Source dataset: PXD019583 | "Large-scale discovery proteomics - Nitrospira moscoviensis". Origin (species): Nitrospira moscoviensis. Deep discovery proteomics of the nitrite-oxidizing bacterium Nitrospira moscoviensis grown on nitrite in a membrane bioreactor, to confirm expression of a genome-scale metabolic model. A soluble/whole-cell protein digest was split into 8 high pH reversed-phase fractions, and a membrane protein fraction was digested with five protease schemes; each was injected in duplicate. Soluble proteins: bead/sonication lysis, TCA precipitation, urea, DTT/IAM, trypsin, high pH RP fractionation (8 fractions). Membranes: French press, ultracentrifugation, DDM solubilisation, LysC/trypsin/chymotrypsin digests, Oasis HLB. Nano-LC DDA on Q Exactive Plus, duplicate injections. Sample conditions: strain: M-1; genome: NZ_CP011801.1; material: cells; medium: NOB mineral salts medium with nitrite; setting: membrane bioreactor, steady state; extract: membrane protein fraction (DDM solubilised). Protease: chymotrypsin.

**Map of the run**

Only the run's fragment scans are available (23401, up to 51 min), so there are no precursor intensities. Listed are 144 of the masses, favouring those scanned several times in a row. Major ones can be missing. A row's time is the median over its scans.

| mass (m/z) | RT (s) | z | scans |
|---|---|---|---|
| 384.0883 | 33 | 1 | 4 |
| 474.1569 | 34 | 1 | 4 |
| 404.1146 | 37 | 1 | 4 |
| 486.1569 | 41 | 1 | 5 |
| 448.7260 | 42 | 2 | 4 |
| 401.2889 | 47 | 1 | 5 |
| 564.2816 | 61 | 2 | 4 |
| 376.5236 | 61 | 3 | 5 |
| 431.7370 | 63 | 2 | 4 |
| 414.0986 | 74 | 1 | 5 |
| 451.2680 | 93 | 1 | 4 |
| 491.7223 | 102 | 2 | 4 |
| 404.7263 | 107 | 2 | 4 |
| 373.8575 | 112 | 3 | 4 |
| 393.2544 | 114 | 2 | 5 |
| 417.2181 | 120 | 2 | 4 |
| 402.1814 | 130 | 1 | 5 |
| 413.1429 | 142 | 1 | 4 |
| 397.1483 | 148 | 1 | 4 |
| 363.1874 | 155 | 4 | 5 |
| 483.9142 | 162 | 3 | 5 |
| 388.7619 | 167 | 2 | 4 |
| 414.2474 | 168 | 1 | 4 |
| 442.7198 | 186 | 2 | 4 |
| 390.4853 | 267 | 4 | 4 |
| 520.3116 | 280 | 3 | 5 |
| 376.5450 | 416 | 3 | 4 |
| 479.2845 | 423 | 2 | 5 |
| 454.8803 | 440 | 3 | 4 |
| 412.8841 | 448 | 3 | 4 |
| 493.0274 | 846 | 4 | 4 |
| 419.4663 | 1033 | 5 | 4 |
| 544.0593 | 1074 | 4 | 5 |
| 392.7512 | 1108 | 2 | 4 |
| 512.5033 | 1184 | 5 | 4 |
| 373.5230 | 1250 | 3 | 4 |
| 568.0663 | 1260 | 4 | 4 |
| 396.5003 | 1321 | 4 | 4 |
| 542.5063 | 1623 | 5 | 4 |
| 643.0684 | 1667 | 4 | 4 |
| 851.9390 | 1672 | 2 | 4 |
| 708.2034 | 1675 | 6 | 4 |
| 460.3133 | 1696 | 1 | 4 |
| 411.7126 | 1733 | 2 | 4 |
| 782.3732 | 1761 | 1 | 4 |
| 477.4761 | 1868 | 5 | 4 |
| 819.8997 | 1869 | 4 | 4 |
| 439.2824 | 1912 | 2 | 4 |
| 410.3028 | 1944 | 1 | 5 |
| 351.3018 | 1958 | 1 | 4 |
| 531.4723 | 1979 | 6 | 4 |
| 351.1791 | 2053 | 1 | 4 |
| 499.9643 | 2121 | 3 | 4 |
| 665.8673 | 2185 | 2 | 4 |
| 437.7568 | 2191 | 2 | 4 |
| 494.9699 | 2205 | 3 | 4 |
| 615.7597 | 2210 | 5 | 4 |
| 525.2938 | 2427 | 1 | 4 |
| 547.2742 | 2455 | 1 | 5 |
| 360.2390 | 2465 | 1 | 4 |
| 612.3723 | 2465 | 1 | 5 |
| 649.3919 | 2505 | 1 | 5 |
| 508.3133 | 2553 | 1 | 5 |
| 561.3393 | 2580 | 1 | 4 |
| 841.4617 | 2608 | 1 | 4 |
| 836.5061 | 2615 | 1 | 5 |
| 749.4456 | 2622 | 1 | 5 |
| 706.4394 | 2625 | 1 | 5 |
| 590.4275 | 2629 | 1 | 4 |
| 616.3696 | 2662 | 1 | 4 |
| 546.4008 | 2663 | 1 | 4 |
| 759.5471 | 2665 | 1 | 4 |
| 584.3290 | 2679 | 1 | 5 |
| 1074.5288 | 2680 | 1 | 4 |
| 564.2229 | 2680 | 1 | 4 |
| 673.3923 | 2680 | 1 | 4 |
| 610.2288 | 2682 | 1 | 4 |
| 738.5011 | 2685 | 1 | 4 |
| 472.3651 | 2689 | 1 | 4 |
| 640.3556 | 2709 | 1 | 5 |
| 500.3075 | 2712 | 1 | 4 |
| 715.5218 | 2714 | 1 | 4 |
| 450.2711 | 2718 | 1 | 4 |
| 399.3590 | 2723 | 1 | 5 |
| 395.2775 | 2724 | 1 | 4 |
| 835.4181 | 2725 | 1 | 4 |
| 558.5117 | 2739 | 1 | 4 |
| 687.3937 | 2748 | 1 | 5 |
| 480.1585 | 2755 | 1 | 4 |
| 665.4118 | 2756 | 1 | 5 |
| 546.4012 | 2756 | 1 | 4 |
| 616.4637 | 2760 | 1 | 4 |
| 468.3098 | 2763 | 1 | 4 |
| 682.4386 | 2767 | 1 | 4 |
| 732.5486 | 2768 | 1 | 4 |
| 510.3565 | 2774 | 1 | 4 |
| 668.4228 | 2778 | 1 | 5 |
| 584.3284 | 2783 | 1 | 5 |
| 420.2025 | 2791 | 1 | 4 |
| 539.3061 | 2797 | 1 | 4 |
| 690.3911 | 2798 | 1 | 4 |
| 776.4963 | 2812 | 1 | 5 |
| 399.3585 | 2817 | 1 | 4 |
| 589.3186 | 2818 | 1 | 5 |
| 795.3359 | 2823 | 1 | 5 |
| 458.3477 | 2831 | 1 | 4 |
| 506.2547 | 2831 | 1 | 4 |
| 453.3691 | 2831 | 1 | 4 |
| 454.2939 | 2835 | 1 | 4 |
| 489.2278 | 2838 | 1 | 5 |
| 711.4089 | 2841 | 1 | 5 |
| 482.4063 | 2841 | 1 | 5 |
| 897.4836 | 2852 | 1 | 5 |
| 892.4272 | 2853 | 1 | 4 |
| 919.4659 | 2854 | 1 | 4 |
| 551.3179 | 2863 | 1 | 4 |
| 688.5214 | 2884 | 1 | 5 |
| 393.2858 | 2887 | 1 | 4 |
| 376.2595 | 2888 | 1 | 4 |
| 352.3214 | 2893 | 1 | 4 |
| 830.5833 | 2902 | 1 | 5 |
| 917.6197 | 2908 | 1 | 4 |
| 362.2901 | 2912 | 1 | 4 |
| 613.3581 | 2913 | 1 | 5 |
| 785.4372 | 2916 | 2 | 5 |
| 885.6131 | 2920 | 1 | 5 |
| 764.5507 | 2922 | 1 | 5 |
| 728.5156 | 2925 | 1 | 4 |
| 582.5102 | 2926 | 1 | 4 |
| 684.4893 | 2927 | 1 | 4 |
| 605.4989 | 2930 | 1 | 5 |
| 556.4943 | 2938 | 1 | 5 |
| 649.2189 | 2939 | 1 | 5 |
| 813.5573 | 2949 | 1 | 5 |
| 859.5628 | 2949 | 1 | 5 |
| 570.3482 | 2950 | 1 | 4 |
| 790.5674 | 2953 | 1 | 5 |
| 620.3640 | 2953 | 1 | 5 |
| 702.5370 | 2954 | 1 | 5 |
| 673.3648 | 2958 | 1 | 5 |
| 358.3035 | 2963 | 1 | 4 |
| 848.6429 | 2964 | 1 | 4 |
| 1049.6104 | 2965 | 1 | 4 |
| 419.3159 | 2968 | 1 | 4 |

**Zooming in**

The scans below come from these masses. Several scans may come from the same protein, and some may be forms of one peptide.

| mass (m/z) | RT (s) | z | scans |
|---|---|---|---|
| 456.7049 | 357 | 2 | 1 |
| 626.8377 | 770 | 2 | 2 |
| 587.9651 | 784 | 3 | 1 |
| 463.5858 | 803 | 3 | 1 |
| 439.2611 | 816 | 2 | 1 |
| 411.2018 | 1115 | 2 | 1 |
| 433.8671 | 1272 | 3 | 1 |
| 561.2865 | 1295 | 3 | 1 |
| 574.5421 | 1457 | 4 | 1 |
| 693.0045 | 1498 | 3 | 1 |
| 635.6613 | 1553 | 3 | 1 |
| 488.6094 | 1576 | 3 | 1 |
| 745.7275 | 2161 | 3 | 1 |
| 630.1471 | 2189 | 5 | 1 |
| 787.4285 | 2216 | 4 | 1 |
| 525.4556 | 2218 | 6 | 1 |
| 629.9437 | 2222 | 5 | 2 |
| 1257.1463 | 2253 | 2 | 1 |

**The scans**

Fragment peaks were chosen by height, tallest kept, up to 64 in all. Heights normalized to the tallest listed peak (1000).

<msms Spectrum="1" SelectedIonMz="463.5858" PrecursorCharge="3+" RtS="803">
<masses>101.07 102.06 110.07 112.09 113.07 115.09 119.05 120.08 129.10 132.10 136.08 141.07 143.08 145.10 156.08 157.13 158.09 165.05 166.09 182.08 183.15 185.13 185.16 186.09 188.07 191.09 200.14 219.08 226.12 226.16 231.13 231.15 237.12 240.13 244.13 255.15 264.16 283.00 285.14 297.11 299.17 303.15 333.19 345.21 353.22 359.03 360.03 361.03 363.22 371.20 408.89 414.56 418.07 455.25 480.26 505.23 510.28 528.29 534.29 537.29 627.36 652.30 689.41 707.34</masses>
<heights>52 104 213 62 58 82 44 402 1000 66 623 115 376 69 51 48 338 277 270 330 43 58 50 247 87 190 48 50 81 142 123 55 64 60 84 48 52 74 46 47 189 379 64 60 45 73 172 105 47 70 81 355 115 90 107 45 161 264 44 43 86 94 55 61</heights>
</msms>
Best hit: RVDRPLGDTGRF
Confidence: probable
Protein: HEAT repeat domain-containing protein (NITMOv2_4500, A0A0K2GJ22)
What each peak is: 112.09 Imm-R-NH3; 120.08 Imm-F; 166.09 y1; 255.15 b4-H2O 2+; 264.16 b4 2+; 371.20 b3; 455.25 b8 2+; 480.26 y4; 510.28 b4-NH3; 534.29 b10 2+; 652.30 y6

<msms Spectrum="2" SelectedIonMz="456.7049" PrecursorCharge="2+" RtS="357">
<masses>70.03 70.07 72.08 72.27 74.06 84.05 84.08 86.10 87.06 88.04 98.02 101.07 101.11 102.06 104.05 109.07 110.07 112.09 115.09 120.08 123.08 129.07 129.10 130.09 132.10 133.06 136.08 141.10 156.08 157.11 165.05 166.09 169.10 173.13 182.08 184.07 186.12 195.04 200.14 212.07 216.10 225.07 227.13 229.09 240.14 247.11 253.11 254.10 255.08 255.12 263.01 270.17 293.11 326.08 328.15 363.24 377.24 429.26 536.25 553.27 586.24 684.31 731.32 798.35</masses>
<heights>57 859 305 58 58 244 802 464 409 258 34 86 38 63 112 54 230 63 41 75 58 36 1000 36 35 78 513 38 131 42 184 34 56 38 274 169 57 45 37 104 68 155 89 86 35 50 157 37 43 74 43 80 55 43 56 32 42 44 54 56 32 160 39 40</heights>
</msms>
Best hit: NNMRSQY
Confidence: likely
Protein: Keratin, type I cytoskeletal 10 (KRT10, P13645, Homo sapiens) (or a close relative), a common contaminant, if the peptide is right
What each peak is: 84.05 Imm-Q-NH3; 87.06 a1; 101.07 Imm-Q; 104.05 Imm-M; 112.09 Imm-R-NH3; 136.08 Imm-Y; 182.08 y1; 212.07 b2-NH3; 229.09 b2; 293.11 y2-NH3; 536.25 y4-NH3; 553.27 y4; 586.24 b5-NH3; 684.31 y5; 731.32 b6; 798.35 y6

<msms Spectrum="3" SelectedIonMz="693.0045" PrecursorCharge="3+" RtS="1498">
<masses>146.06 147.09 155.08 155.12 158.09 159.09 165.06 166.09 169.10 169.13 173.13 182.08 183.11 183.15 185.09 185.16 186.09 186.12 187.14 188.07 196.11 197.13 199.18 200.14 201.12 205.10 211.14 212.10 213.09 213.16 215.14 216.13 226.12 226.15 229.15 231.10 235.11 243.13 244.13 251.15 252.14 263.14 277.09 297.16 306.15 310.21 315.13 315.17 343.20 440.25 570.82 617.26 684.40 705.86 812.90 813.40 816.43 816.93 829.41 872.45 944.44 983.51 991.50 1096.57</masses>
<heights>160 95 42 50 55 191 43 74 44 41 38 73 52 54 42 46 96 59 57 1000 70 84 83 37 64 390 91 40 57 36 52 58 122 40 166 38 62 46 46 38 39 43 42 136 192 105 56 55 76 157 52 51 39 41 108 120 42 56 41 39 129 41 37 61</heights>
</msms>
Best hit: [+27.9949]-SKASNTKTHIGQEVDFTW
Confidence: possible
Protein: Alginate export domain-containing protein (NITMOv2_4425, A0A0K2GIM6), if the peptide is right
What each peak is: 159.09 Imm-W; 205.10 y1; 216.13 a2; 226.12 b2-H2O; 244.13 b2; 297.16 b3-H2O; 306.15 y2; 315.13 internal GQE; 315.17 b3; 705.86 b13 2+; 812.90 b15 2+; 813.40 b15 2+ 13C; 829.41 b8-NH3; 983.51 b9; 1096.57 b10

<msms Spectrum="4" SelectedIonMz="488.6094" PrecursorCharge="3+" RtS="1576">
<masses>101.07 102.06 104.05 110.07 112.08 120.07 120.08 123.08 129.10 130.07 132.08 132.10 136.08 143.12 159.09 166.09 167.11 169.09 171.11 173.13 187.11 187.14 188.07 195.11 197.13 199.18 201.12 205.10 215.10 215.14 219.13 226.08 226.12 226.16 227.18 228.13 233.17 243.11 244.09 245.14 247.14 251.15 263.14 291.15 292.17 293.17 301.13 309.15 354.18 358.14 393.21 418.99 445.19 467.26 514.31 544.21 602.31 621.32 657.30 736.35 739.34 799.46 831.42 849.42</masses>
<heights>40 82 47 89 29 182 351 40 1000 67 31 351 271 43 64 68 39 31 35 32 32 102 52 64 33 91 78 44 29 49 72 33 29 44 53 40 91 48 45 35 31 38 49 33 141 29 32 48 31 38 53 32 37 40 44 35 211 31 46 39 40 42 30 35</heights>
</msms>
Best hit: YKTIDDLKNQIL
Confidence: probable
Protein: Keratin, type I cytoskeletal 10 (KRT10, P13645, Homo sapiens) (or a close relative), a common contaminant
What each peak is: 101.07 Imm-Q; 132.10 y1; 136.08 Imm-Y; 227.18 y2-H2O; 245.14 b4-NH3 2+; 292.17 b2; 393.21 b3; 621.32 b5; 736.35 b6; 831.42 b7-H2O

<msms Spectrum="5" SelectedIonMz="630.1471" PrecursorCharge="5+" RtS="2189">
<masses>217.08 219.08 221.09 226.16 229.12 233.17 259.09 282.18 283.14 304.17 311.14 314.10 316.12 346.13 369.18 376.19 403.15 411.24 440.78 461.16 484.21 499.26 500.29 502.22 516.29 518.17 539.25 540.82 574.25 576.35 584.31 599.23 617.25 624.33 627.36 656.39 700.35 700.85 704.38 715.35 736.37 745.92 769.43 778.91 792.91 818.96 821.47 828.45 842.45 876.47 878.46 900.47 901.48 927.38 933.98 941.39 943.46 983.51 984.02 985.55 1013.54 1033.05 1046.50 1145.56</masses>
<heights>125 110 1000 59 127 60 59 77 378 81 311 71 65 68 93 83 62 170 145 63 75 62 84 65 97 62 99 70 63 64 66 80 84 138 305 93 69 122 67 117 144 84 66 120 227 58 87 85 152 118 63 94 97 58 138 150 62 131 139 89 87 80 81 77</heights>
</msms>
Best hit: DRLGGKPAITAVVDDFVGRVAADSRINGKF at M+2
Confidence: probable
Protein: Hemoglobin-like protein HbN (Modular protein) (Modular protein) (NITMOv2_4131, A0A0K2GHS1) (or a close relative)
What each peak is: 411.24 y7 2+; 499.26 b5; 540.82 b11 2+; 627.36 b6; 818.96 y15 2+; 821.47 y7; 828.45 b16 2+; 876.47 y16 2+; 933.98 y17 2+; 983.51 y18 2+; 1033.05 y19 2+

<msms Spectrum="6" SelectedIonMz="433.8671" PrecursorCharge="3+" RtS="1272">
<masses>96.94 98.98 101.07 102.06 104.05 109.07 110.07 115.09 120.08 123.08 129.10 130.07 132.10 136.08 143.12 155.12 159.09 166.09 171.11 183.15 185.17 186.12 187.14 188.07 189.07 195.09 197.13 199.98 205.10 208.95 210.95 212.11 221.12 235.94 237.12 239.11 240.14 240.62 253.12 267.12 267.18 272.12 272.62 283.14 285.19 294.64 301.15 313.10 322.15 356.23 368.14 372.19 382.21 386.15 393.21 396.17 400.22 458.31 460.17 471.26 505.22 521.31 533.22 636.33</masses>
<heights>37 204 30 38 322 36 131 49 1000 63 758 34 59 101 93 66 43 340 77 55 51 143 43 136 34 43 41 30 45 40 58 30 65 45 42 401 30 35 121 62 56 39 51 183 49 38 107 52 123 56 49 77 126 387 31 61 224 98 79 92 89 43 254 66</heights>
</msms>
Best hit: THM[+15.9949]FMDGKVAF
Confidence: probable
Protein: Alginate export domain-containing protein (NITMOv2_4425, A0A0K2GIM6)
What each peak is: 104.05 Imm-M; 110.07 Imm-H; 120.08 Imm-F; 143.12 internal VA-CO; 166.09 y1; 171.11 internal VA; 186.12 internal GK; 237.12 y2; 239.11 b2; 267.12 b4 2+; 285.19 internal GKV; 301.15 internal DGK; 322.15 b3-CH4SO; 356.23 internal GKVA; 368.14 b3-H2O; 386.15 b3; 400.22 internal DGKV; 505.22 a4; 521.31 y5; 533.22 b4; 636.33 y6

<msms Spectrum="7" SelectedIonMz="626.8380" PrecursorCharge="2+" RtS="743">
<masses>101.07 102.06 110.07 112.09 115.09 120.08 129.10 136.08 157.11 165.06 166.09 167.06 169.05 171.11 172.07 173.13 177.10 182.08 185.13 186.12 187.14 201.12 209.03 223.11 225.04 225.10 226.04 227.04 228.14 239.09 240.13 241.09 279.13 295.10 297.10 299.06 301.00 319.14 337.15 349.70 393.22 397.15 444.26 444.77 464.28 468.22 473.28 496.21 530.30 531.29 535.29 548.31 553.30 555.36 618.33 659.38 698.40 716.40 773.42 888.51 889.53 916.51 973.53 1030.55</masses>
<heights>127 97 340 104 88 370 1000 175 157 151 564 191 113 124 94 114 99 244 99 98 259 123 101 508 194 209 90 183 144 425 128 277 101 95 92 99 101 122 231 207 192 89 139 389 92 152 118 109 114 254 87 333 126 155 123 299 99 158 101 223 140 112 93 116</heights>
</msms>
Best hit: RISSSKGSLGGGF
Confidence: confident
Protein: Keratin, type I cytoskeletal 10 (KRT10, P13645, Homo sapiens) (or a close relative), a common contaminant
What each peak is: 112.09 Imm-R-NH3; 120.08 Imm-F; 166.09 y1; 172.07 internal GGG; 223.11 y2; 228.14 internal LGG; 319.14 y4-H2O; 337.15 y4; 349.70 b7-H2O 2+; 393.22 b8-H2O 2+; 444.26 b4; 531.29 b5; 535.29 b12-H2O 2+; 618.33 precursor-NH3 2+; 659.38 b6; 698.40 b7-H2O; 716.40 b7; 916.51 b9; 973.53 b10; 1030.55 b11

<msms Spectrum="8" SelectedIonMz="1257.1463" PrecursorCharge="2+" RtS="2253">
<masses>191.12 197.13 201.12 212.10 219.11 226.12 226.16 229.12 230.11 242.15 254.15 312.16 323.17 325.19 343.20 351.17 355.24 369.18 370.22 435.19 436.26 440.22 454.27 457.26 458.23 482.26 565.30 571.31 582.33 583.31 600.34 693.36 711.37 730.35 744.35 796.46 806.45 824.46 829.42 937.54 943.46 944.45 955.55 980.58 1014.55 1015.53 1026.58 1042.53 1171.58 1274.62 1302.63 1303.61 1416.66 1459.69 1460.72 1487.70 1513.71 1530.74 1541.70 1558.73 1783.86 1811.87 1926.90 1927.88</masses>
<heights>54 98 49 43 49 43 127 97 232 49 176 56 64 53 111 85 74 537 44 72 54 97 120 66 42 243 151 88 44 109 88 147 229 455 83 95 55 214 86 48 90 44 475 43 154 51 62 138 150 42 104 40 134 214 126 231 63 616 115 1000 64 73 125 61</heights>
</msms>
Best hit: RNVSTGDVNVEMNAAPGVDLTQLL
Confidence: confident
Protein: Keratin, type I cytoskeletal 10 (KRT10, P13645, Homo sapiens) (or a close relative), a common contaminant
What each peak is: 226.12 internal APG; 254.15 internal PGV; 325.19 internal APGV; 343.20 internal LTQ; 355.24 y3-H2O; 369.18 internal PGVD; 370.22 b3; 457.26 b4; 458.23 internal DLTQ; 482.26 internal PGVDL; 583.31 internal PGVDLT; 730.35 b7; 744.35 b14 2+; 829.42 b8; 937.54 y9-H2O; 943.46 b9; 955.55 y9; 1026.58 y10; 1042.53 b10; 1171.58 b11; 1274.62 a12; 1302.63 b12; 1416.66 b13; 1459.69 a14; 1487.70 b14; 1530.74 a15; 1541.70 b15-NH3; 1558.73 b15; 1811.87 b18; 1926.90 b19

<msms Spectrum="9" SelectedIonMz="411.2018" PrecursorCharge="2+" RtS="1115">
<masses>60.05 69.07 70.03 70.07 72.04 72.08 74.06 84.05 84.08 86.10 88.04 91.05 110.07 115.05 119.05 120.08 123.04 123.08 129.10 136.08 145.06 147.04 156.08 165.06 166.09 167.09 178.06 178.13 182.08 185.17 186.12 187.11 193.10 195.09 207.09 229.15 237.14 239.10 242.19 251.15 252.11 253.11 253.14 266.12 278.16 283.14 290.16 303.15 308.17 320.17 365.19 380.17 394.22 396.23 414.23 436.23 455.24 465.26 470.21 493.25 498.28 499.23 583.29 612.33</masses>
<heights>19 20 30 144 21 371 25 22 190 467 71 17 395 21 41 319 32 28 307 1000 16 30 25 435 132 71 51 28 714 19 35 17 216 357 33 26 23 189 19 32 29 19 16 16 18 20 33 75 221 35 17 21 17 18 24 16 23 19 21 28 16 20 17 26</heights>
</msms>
Best hit: GHLFAGGY
Confidence: confident
Protein: Alginate export domain-containing protein (NITMOv2_4425, A0A0K2GIM6)
What each peak is: 86.10 Imm-L/I; 110.07 Imm-H; 115.05 internal GG; 120.08 Imm-F; 136.08 Imm-Y; 167.09 a2; 182.08 y1; 195.09 b2; 239.10 y2; 251.15 internal HL; 290.16 b3-H2O; 308.17 b3; 455.24 b4; 583.29 b6

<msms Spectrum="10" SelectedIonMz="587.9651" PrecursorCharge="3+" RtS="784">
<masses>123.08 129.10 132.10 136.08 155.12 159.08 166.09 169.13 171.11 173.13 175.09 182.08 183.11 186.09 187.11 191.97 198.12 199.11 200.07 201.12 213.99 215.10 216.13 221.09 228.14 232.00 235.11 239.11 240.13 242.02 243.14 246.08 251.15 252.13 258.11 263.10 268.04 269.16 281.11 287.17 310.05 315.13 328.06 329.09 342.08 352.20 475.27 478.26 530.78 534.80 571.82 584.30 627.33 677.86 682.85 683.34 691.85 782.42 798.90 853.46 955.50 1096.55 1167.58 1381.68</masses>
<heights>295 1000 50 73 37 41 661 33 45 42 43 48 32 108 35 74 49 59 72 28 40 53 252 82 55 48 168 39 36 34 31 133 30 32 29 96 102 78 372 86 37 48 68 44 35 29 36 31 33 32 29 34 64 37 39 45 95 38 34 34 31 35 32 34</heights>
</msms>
Best hit: SKASNTKTHIGQEVDF
Confidence: confident
Protein: Alginate export domain-containing protein (NITMOv2_4425, A0A0K2GIM6)
What each peak is: 166.09 y1; 198.12 b2-H2O; 199.11 b2-NH3; 216.13 b2; 263.10 y2-H2O; 269.16 b3-H2O; 281.11 y2; 287.17 b3; 315.13 internal GQE; 352.20 internal THI; 478.26 b9 2+; 534.80 b10 2+; 627.33 b12 2+; 682.85 b13-H2O 2+; 683.34 b13-NH3 2+; 691.85 b13 2+; 798.90 b15 2+; 955.50 b9

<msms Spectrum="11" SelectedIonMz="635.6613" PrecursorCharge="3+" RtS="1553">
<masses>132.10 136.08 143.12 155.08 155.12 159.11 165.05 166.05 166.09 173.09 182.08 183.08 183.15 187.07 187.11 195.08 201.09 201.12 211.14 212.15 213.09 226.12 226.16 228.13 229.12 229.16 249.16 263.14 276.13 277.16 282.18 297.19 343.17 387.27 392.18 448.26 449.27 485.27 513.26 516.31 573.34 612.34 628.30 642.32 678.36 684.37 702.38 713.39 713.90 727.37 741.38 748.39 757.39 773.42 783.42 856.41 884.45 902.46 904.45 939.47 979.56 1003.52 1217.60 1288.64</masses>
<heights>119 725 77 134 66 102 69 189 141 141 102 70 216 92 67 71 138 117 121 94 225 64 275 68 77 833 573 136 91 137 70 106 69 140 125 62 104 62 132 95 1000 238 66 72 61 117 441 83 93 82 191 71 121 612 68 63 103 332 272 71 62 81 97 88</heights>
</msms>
Best hit: LYDPKASEVEAEGERVL
Confidence: confident
Protein: HEAT repeat domain-containing protein (NITMOv2_4500, A0A0K2GJ22)
What each peak is: 132.10 y1; 136.08 Imm-Y; 173.09 internal EA-CO; 183.08 internal EA-H2O; 187.07 internal EG; 201.09 internal EA; 201.12 internal EV-CO; 213.09 internal DP; 226.16 internal PK; 229.12 internal EV; 249.16 a2; 277.16 b2; 297.19 internal PKA; 343.17 y6-NH3 2+; 387.27 y3; 392.18 b3; 513.26 internal PKASE; 516.31 y4; 573.34 y5; 612.34 internal PKASEV; 684.37 y6-H2O; 702.38 y6; 748.39 y14-H2O 2+; 757.39 y14 2+; 773.42 y7; 884.45 y8-H2O; 902.46 y8; 904.45 b8; 1003.52 b9; 1217.60 y11; 1288.64 y12

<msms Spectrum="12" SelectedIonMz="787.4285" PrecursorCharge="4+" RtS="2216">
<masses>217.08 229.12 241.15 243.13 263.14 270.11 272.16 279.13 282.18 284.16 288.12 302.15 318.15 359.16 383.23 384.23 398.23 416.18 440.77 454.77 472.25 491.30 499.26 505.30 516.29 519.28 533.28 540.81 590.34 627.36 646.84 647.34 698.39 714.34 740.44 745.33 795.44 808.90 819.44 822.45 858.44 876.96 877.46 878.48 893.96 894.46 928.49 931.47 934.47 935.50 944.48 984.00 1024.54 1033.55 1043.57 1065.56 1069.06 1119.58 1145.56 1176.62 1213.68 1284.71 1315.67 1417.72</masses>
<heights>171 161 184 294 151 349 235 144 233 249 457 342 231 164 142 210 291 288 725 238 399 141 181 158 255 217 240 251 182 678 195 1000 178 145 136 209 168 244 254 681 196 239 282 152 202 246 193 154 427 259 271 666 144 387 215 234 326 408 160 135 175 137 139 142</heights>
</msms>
Best hit: DRLGGKPAITAVVDDFVGRVAADSRIN[+0.9840]GKF at M+1
Confidence: probable
Protein: Hemoglobin-like protein HbN (Modular protein) (Modular protein) (NITMOv2_4131, A0A0K2GHS1) (or a close relative)
What each peak is: 272.16 internal TAV; 282.18 internal PAI; 383.23 internal PAIT; 398.23 b8 2+; 454.77 b9 2+; 472.25 internal DSRI; 499.26 b5; 505.30 b10 2+; 540.81 b11 2+; 590.34 b12 2+; 627.36 b6; 795.44 b8; 819.44 y15 2+; 822.45 y7; 876.96 y16 2+; 877.46 y16 2+ 13C; 934.47 y17 2+; 984.00 y18 2+; 1024.54 y19-H2O 2+; 1033.55 y19 2+; 1069.06 y20 2+; 1119.58 y21 2+

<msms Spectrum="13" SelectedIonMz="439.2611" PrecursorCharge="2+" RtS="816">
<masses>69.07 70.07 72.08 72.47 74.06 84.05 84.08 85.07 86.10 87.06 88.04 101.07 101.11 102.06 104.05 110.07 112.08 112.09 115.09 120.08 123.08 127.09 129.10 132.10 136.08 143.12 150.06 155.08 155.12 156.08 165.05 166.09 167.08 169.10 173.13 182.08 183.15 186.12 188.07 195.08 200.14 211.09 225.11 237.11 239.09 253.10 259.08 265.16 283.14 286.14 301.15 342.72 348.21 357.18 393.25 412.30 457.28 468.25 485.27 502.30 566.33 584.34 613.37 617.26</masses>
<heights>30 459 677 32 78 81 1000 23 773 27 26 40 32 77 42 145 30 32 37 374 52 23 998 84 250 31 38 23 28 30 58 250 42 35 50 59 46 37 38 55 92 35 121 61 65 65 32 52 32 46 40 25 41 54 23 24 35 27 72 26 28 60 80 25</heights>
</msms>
Best hit: KGDLAKVF
Confidence: confident
Protein: Hemoglobin-like protein HbN (Modular protein) (Modular protein) (NITMOv2_4131, A0A0K2GHS1) (or a close relative)
What each peak is: 72.08 Imm-V; 84.08 Imm-K-NH3; 86.10 Imm-L/I; 88.04 Imm-D; 101.11 a1; 120.08 Imm-F; 166.09 y1; 169.10 b2-NH3; 186.12 b2; 265.16 y2; 283.14 b3-H2O; 286.14 internal GDL; 301.15 b3; 348.21 b7-NH3 2+; 357.18 internal GDLA; 393.25 y3; 412.30 internal LAKV; 457.28 a5; 468.25 b5-NH3; 485.27 b5; 613.37 b6

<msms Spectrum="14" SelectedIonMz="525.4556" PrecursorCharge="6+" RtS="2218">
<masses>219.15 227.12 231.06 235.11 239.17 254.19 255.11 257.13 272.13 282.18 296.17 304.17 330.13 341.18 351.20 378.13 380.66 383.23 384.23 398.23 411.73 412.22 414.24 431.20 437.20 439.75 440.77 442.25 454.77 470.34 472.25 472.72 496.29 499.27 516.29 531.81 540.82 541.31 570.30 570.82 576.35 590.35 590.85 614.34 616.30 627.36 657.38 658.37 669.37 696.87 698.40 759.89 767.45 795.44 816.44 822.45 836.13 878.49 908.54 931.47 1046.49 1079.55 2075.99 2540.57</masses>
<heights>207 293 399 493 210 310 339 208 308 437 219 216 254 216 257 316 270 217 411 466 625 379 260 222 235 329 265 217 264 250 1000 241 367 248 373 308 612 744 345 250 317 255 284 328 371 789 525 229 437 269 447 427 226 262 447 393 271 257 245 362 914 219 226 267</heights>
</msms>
Best hit: DRLGGKPAITAVVDDFVGRVAADSRIN[+0.9840]GKF at M+2
Confidence: probable
Protein: Hemoglobin-like protein HbN (Modular protein) (Modular protein) (NITMOv2_4131, A0A0K2GHS1) (or a close relative)
What each peak is: 255.11 b2-NH3; 272.13 b2; 282.18 internal PAI; 304.17 internal FVG; 330.13 internal VDD; 351.20 y3; 378.13 internal DDF; 383.23 internal PAIT; 398.23 b8 2+; 411.73 y7 2+; 414.24 internal IN[+0.9840]GK; 442.25 b4; 454.77 b9 2+; 472.25 internal DSRI; 496.29 b10-H2O 2+; 499.27 b5; 531.81 b11-H2O 2+; 540.82 b11 2+; 541.31 b11 2+ 13C; 590.35 b12 2+; 590.85 b12 2+ 13C; 627.36 b6; 767.45 a8; 795.44 b8; 822.45 y7; 908.54 b9; 1079.55 y10

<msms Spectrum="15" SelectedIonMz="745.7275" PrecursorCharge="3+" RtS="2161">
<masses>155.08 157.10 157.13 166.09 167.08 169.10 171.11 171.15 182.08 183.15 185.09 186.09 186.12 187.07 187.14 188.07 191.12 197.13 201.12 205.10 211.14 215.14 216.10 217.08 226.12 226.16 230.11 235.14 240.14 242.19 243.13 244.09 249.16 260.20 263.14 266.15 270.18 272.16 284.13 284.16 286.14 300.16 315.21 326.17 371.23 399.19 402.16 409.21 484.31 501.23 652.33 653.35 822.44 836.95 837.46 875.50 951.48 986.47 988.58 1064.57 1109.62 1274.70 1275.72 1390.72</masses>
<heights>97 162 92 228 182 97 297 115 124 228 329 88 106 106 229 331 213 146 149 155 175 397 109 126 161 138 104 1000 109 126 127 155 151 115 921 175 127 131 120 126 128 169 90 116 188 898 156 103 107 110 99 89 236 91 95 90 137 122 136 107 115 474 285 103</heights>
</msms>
Best hit: VYIGEPSVDPLIEGLKDKDF at M+1
Confidence: probable
Protein: HEAT repeat domain-containing protein (NITMOv2_4500, A0A0K2GJ22)
What each peak is: 166.09 y1; 235.14 a2; 263.14 b2; 266.15 internal PSV-H2O; 284.13 internal GEP; 284.16 internal PSV; 300.16 internal IGE; 326.17 internal DPL; 399.19 internal PSVD; 409.21 y3; 652.33 y5; 822.44 y7; 836.95 y15 2+; 951.48 y8; 1064.57 y9; 1274.70 y11

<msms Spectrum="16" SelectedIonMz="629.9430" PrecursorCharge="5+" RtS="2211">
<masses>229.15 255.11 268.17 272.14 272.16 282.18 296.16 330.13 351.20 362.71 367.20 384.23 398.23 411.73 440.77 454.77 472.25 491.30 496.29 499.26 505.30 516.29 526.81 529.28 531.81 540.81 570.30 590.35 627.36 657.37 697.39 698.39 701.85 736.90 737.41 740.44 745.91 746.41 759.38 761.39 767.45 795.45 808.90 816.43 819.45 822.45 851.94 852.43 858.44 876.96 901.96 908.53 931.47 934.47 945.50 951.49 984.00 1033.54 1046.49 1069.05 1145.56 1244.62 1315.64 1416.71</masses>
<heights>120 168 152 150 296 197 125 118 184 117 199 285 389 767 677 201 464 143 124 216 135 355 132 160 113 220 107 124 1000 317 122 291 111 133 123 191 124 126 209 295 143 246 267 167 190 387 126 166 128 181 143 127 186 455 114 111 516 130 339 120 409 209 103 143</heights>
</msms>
Best hit: DRLGGKPAITAVVDDFVGRVAADSRIN[+0.9840]GKF
Confidence: probable
Protein: Hemoglobin-like protein HbN (Modular protein) (Modular protein) (NITMOv2_4131, A0A0K2GHS1) (or a close relative)
What each peak is: 255.11 b2-NH3; 272.14 b2; 272.16 internal TAV; 282.18 internal PAI; 330.13 internal VDD; 351.20 y3; 362.71 b7 2+; 398.23 b8 2+; 411.73 y7 2+; 454.77 b9 2+; 472.25 internal DSRI; 496.29 b10-H2O 2+; 499.26 b5; 505.30 b10 2+; 531.81 b11-H2O 2+; 540.81 b11 2+; 590.35 b12 2+; 627.36 b6; 697.39 b14 2+; 736.90 y14-H2O 2+; 745.91 y14 2+; 746.41 y14 2+ 13C; 767.45 a8; 795.45 b8; 819.45 y15 2+; 822.45 y7; 876.96 y16 2+; 908.53 b9; 934.47 y17 2+; 984.00 y18 2+; 1033.54 y19 2+; 1069.05 y20 2+

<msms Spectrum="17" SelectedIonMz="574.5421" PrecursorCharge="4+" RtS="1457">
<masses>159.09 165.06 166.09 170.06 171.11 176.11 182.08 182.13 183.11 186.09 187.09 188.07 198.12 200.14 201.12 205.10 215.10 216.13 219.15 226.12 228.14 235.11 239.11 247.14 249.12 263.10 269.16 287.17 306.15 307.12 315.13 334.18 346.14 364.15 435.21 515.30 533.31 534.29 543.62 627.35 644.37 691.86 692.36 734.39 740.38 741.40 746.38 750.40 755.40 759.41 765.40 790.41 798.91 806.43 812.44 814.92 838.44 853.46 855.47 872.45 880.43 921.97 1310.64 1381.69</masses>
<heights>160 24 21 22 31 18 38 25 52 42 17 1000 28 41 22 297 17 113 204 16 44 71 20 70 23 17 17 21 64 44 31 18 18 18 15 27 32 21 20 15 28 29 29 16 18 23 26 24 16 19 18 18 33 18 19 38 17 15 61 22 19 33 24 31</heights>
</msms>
Best hit: VFSKASNTKTHIGQEVDFTW
Confidence: probable
Protein: Alginate export domain-containing protein (NITMOv2_4425, A0A0K2GIM6)
What each peak is: 159.09 Imm-W; 187.09 y1-H2O; 205.10 y1; 219.15 a2; 247.14 b2; 269.16 internal SKA-H2O; 287.17 internal SKA; 306.15 y2; 315.13 internal GQE; 334.18 b3; 346.14 internal DFT-H2O; 364.15 internal DFT; 435.21 y3-H2O; 515.30 b5-H2O; 533.31 b5; 543.62 b15 3+; 734.39 b7; 741.40 b14-H2O 2+; 750.40 b14 2+; 814.92 b15 2+; 921.97 b17 2+

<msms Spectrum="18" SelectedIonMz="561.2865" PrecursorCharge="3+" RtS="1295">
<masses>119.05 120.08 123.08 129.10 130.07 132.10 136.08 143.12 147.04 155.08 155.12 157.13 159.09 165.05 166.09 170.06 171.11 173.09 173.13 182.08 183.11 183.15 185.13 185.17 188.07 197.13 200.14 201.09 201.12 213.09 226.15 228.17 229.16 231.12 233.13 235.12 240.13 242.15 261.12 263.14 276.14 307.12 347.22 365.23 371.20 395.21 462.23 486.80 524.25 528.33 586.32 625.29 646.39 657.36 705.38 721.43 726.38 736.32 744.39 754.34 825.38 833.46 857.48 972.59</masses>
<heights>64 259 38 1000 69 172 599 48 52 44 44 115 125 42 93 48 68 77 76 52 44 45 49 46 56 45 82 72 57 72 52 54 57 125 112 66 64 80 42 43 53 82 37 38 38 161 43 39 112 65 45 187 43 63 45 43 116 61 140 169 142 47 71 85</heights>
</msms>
Best hit: KQSLEASLAETEGRY
Confidence: confident
Protein: Keratin, type I cytoskeletal 10 (KRT10, P13645, Homo sapiens) (or a close relative), a common contaminant
What each peak is: 136.08 Imm-Y; 182.08 y1; 240.13 b2-NH3; 395.21 y3; 524.25 y4; 586.32 b5; 625.29 y5; 657.36 b6; 726.38 b7-H2O; 744.39 b7; 754.34 y6; 825.38 y7; 857.48 b8

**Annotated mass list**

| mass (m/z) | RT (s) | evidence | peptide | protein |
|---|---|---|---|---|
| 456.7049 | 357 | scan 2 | NNMRSQY (uncertain) | KRT10 of Homo sapiens (or a close relative), a contaminant, if the peptide is right |
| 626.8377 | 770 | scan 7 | RISSSKGSLGGGF | KRT10 of Homo sapiens (or a close relative), a contaminant |
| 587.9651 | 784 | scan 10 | SKASNTKTHIGQEVDF | Alginate export domain-containing protein (A0A0K2GIM6) |
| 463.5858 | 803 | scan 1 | RVDRPLGDTGRF | HEAT repeat domain-containing protein (A0A0K2GJ22) |
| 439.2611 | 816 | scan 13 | KGDLAKVF | Hemoglobin-like protein HbN (Modular protein) (Modular protein) (A0A0K2GHS1) (or a close relative) |
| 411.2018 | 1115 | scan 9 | GHLFAGGY | Alginate export domain-containing protein (A0A0K2GIM6) |
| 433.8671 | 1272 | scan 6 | THM[+15.9949]FMDGKVAF | Alginate export domain-containing protein (A0A0K2GIM6) |
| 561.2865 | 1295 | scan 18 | KQSLEASLAETEGRY | KRT10 of Homo sapiens (or a close relative), a contaminant |
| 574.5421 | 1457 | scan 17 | VFSKASNTKTHIGQEVDFTW | Alginate export domain-containing protein (A0A0K2GIM6) |
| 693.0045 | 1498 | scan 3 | [+27.9949]-SKASNTKTHIGQEVDFTW (only a guess) | Alginate export domain-containing protein (A0A0K2GIM6), if the peptide is right |
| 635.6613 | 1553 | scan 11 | LYDPKASEVEAEGERVL | HEAT repeat domain-containing protein (A0A0K2GJ22) |
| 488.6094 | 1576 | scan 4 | YKTIDDLKNQIL | KRT10 of Homo sapiens (or a close relative), a contaminant |
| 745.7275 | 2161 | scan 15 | VYIGEPSVDPLIEGLKDKDF at M+1 | HEAT repeat domain-containing protein (A0A0K2GJ22) |
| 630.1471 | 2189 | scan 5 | DRLGGKPAITAVVDDFVGRVAADSRINGKF at M+2 | Hemoglobin-like protein HbN (Modular protein) (Modular protein) (A0A0K2GHS1) (or a close relative) |
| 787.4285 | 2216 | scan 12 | DRLGGKPAITAVVDDFVGRVAADSRIN[+0.9840]GKF at M+1 | Hemoglobin-like protein HbN (Modular protein) (Modular protein) (A0A0K2GHS1) (or a close relative) |
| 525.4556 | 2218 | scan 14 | DRLGGKPAITAVVDDFVGRVAADSRIN[+0.9840]GKF at M+2 | Hemoglobin-like protein HbN (Modular protein) (Modular protein) (A0A0K2GHS1) (or a close relative) |
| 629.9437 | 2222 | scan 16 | DRLGGKPAITAVVDDFVGRVAADSRIN[+0.9840]GKF | Hemoglobin-like protein HbN (Modular protein) (Modular protein) (A0A0K2GHS1) (or a close relative) |
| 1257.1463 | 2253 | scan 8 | RNVSTGDVNVEMNAAPGVDLTQLL | KRT10 of Homo sapiens (or a close relative), a contaminant |

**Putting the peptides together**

- Scans 1, 11 and 15: 3 peptides of HEAT repeat domain-containing protein (NITMOv2_4500, A0A0K2GJ22). These scans cover residues 182-201, 373-389 and 433-444 of its 454 residues.
- Scans 4, 7, 8 and 18: 4 peptides of Keratin, type I cytoskeletal 10 (KRT10, P13645, Homo sapiens), a common contaminant. These scans cover residues 35-47, 200-211, 295-318 and 386-400 of its 584 residues. Scan 2 may belong here too.
- Scans 5, 12, 13, 14 and 16: 2 peptides of Hemoglobin-like protein HbN (Modular protein) (Modular protein) (NITMOv2_4131, A0A0K2GHS1). These scans cover residues 39-68 and 233-240 of its 306 residues.
- Scans 6, 9, 10 and 17: 4 peptides of Alginate export domain-containing protein (NITMOv2_4425, A0A0K2GIM6). These scans cover residues 504-534 and 539-546 of its 568 residues. Scan 3 may belong here too.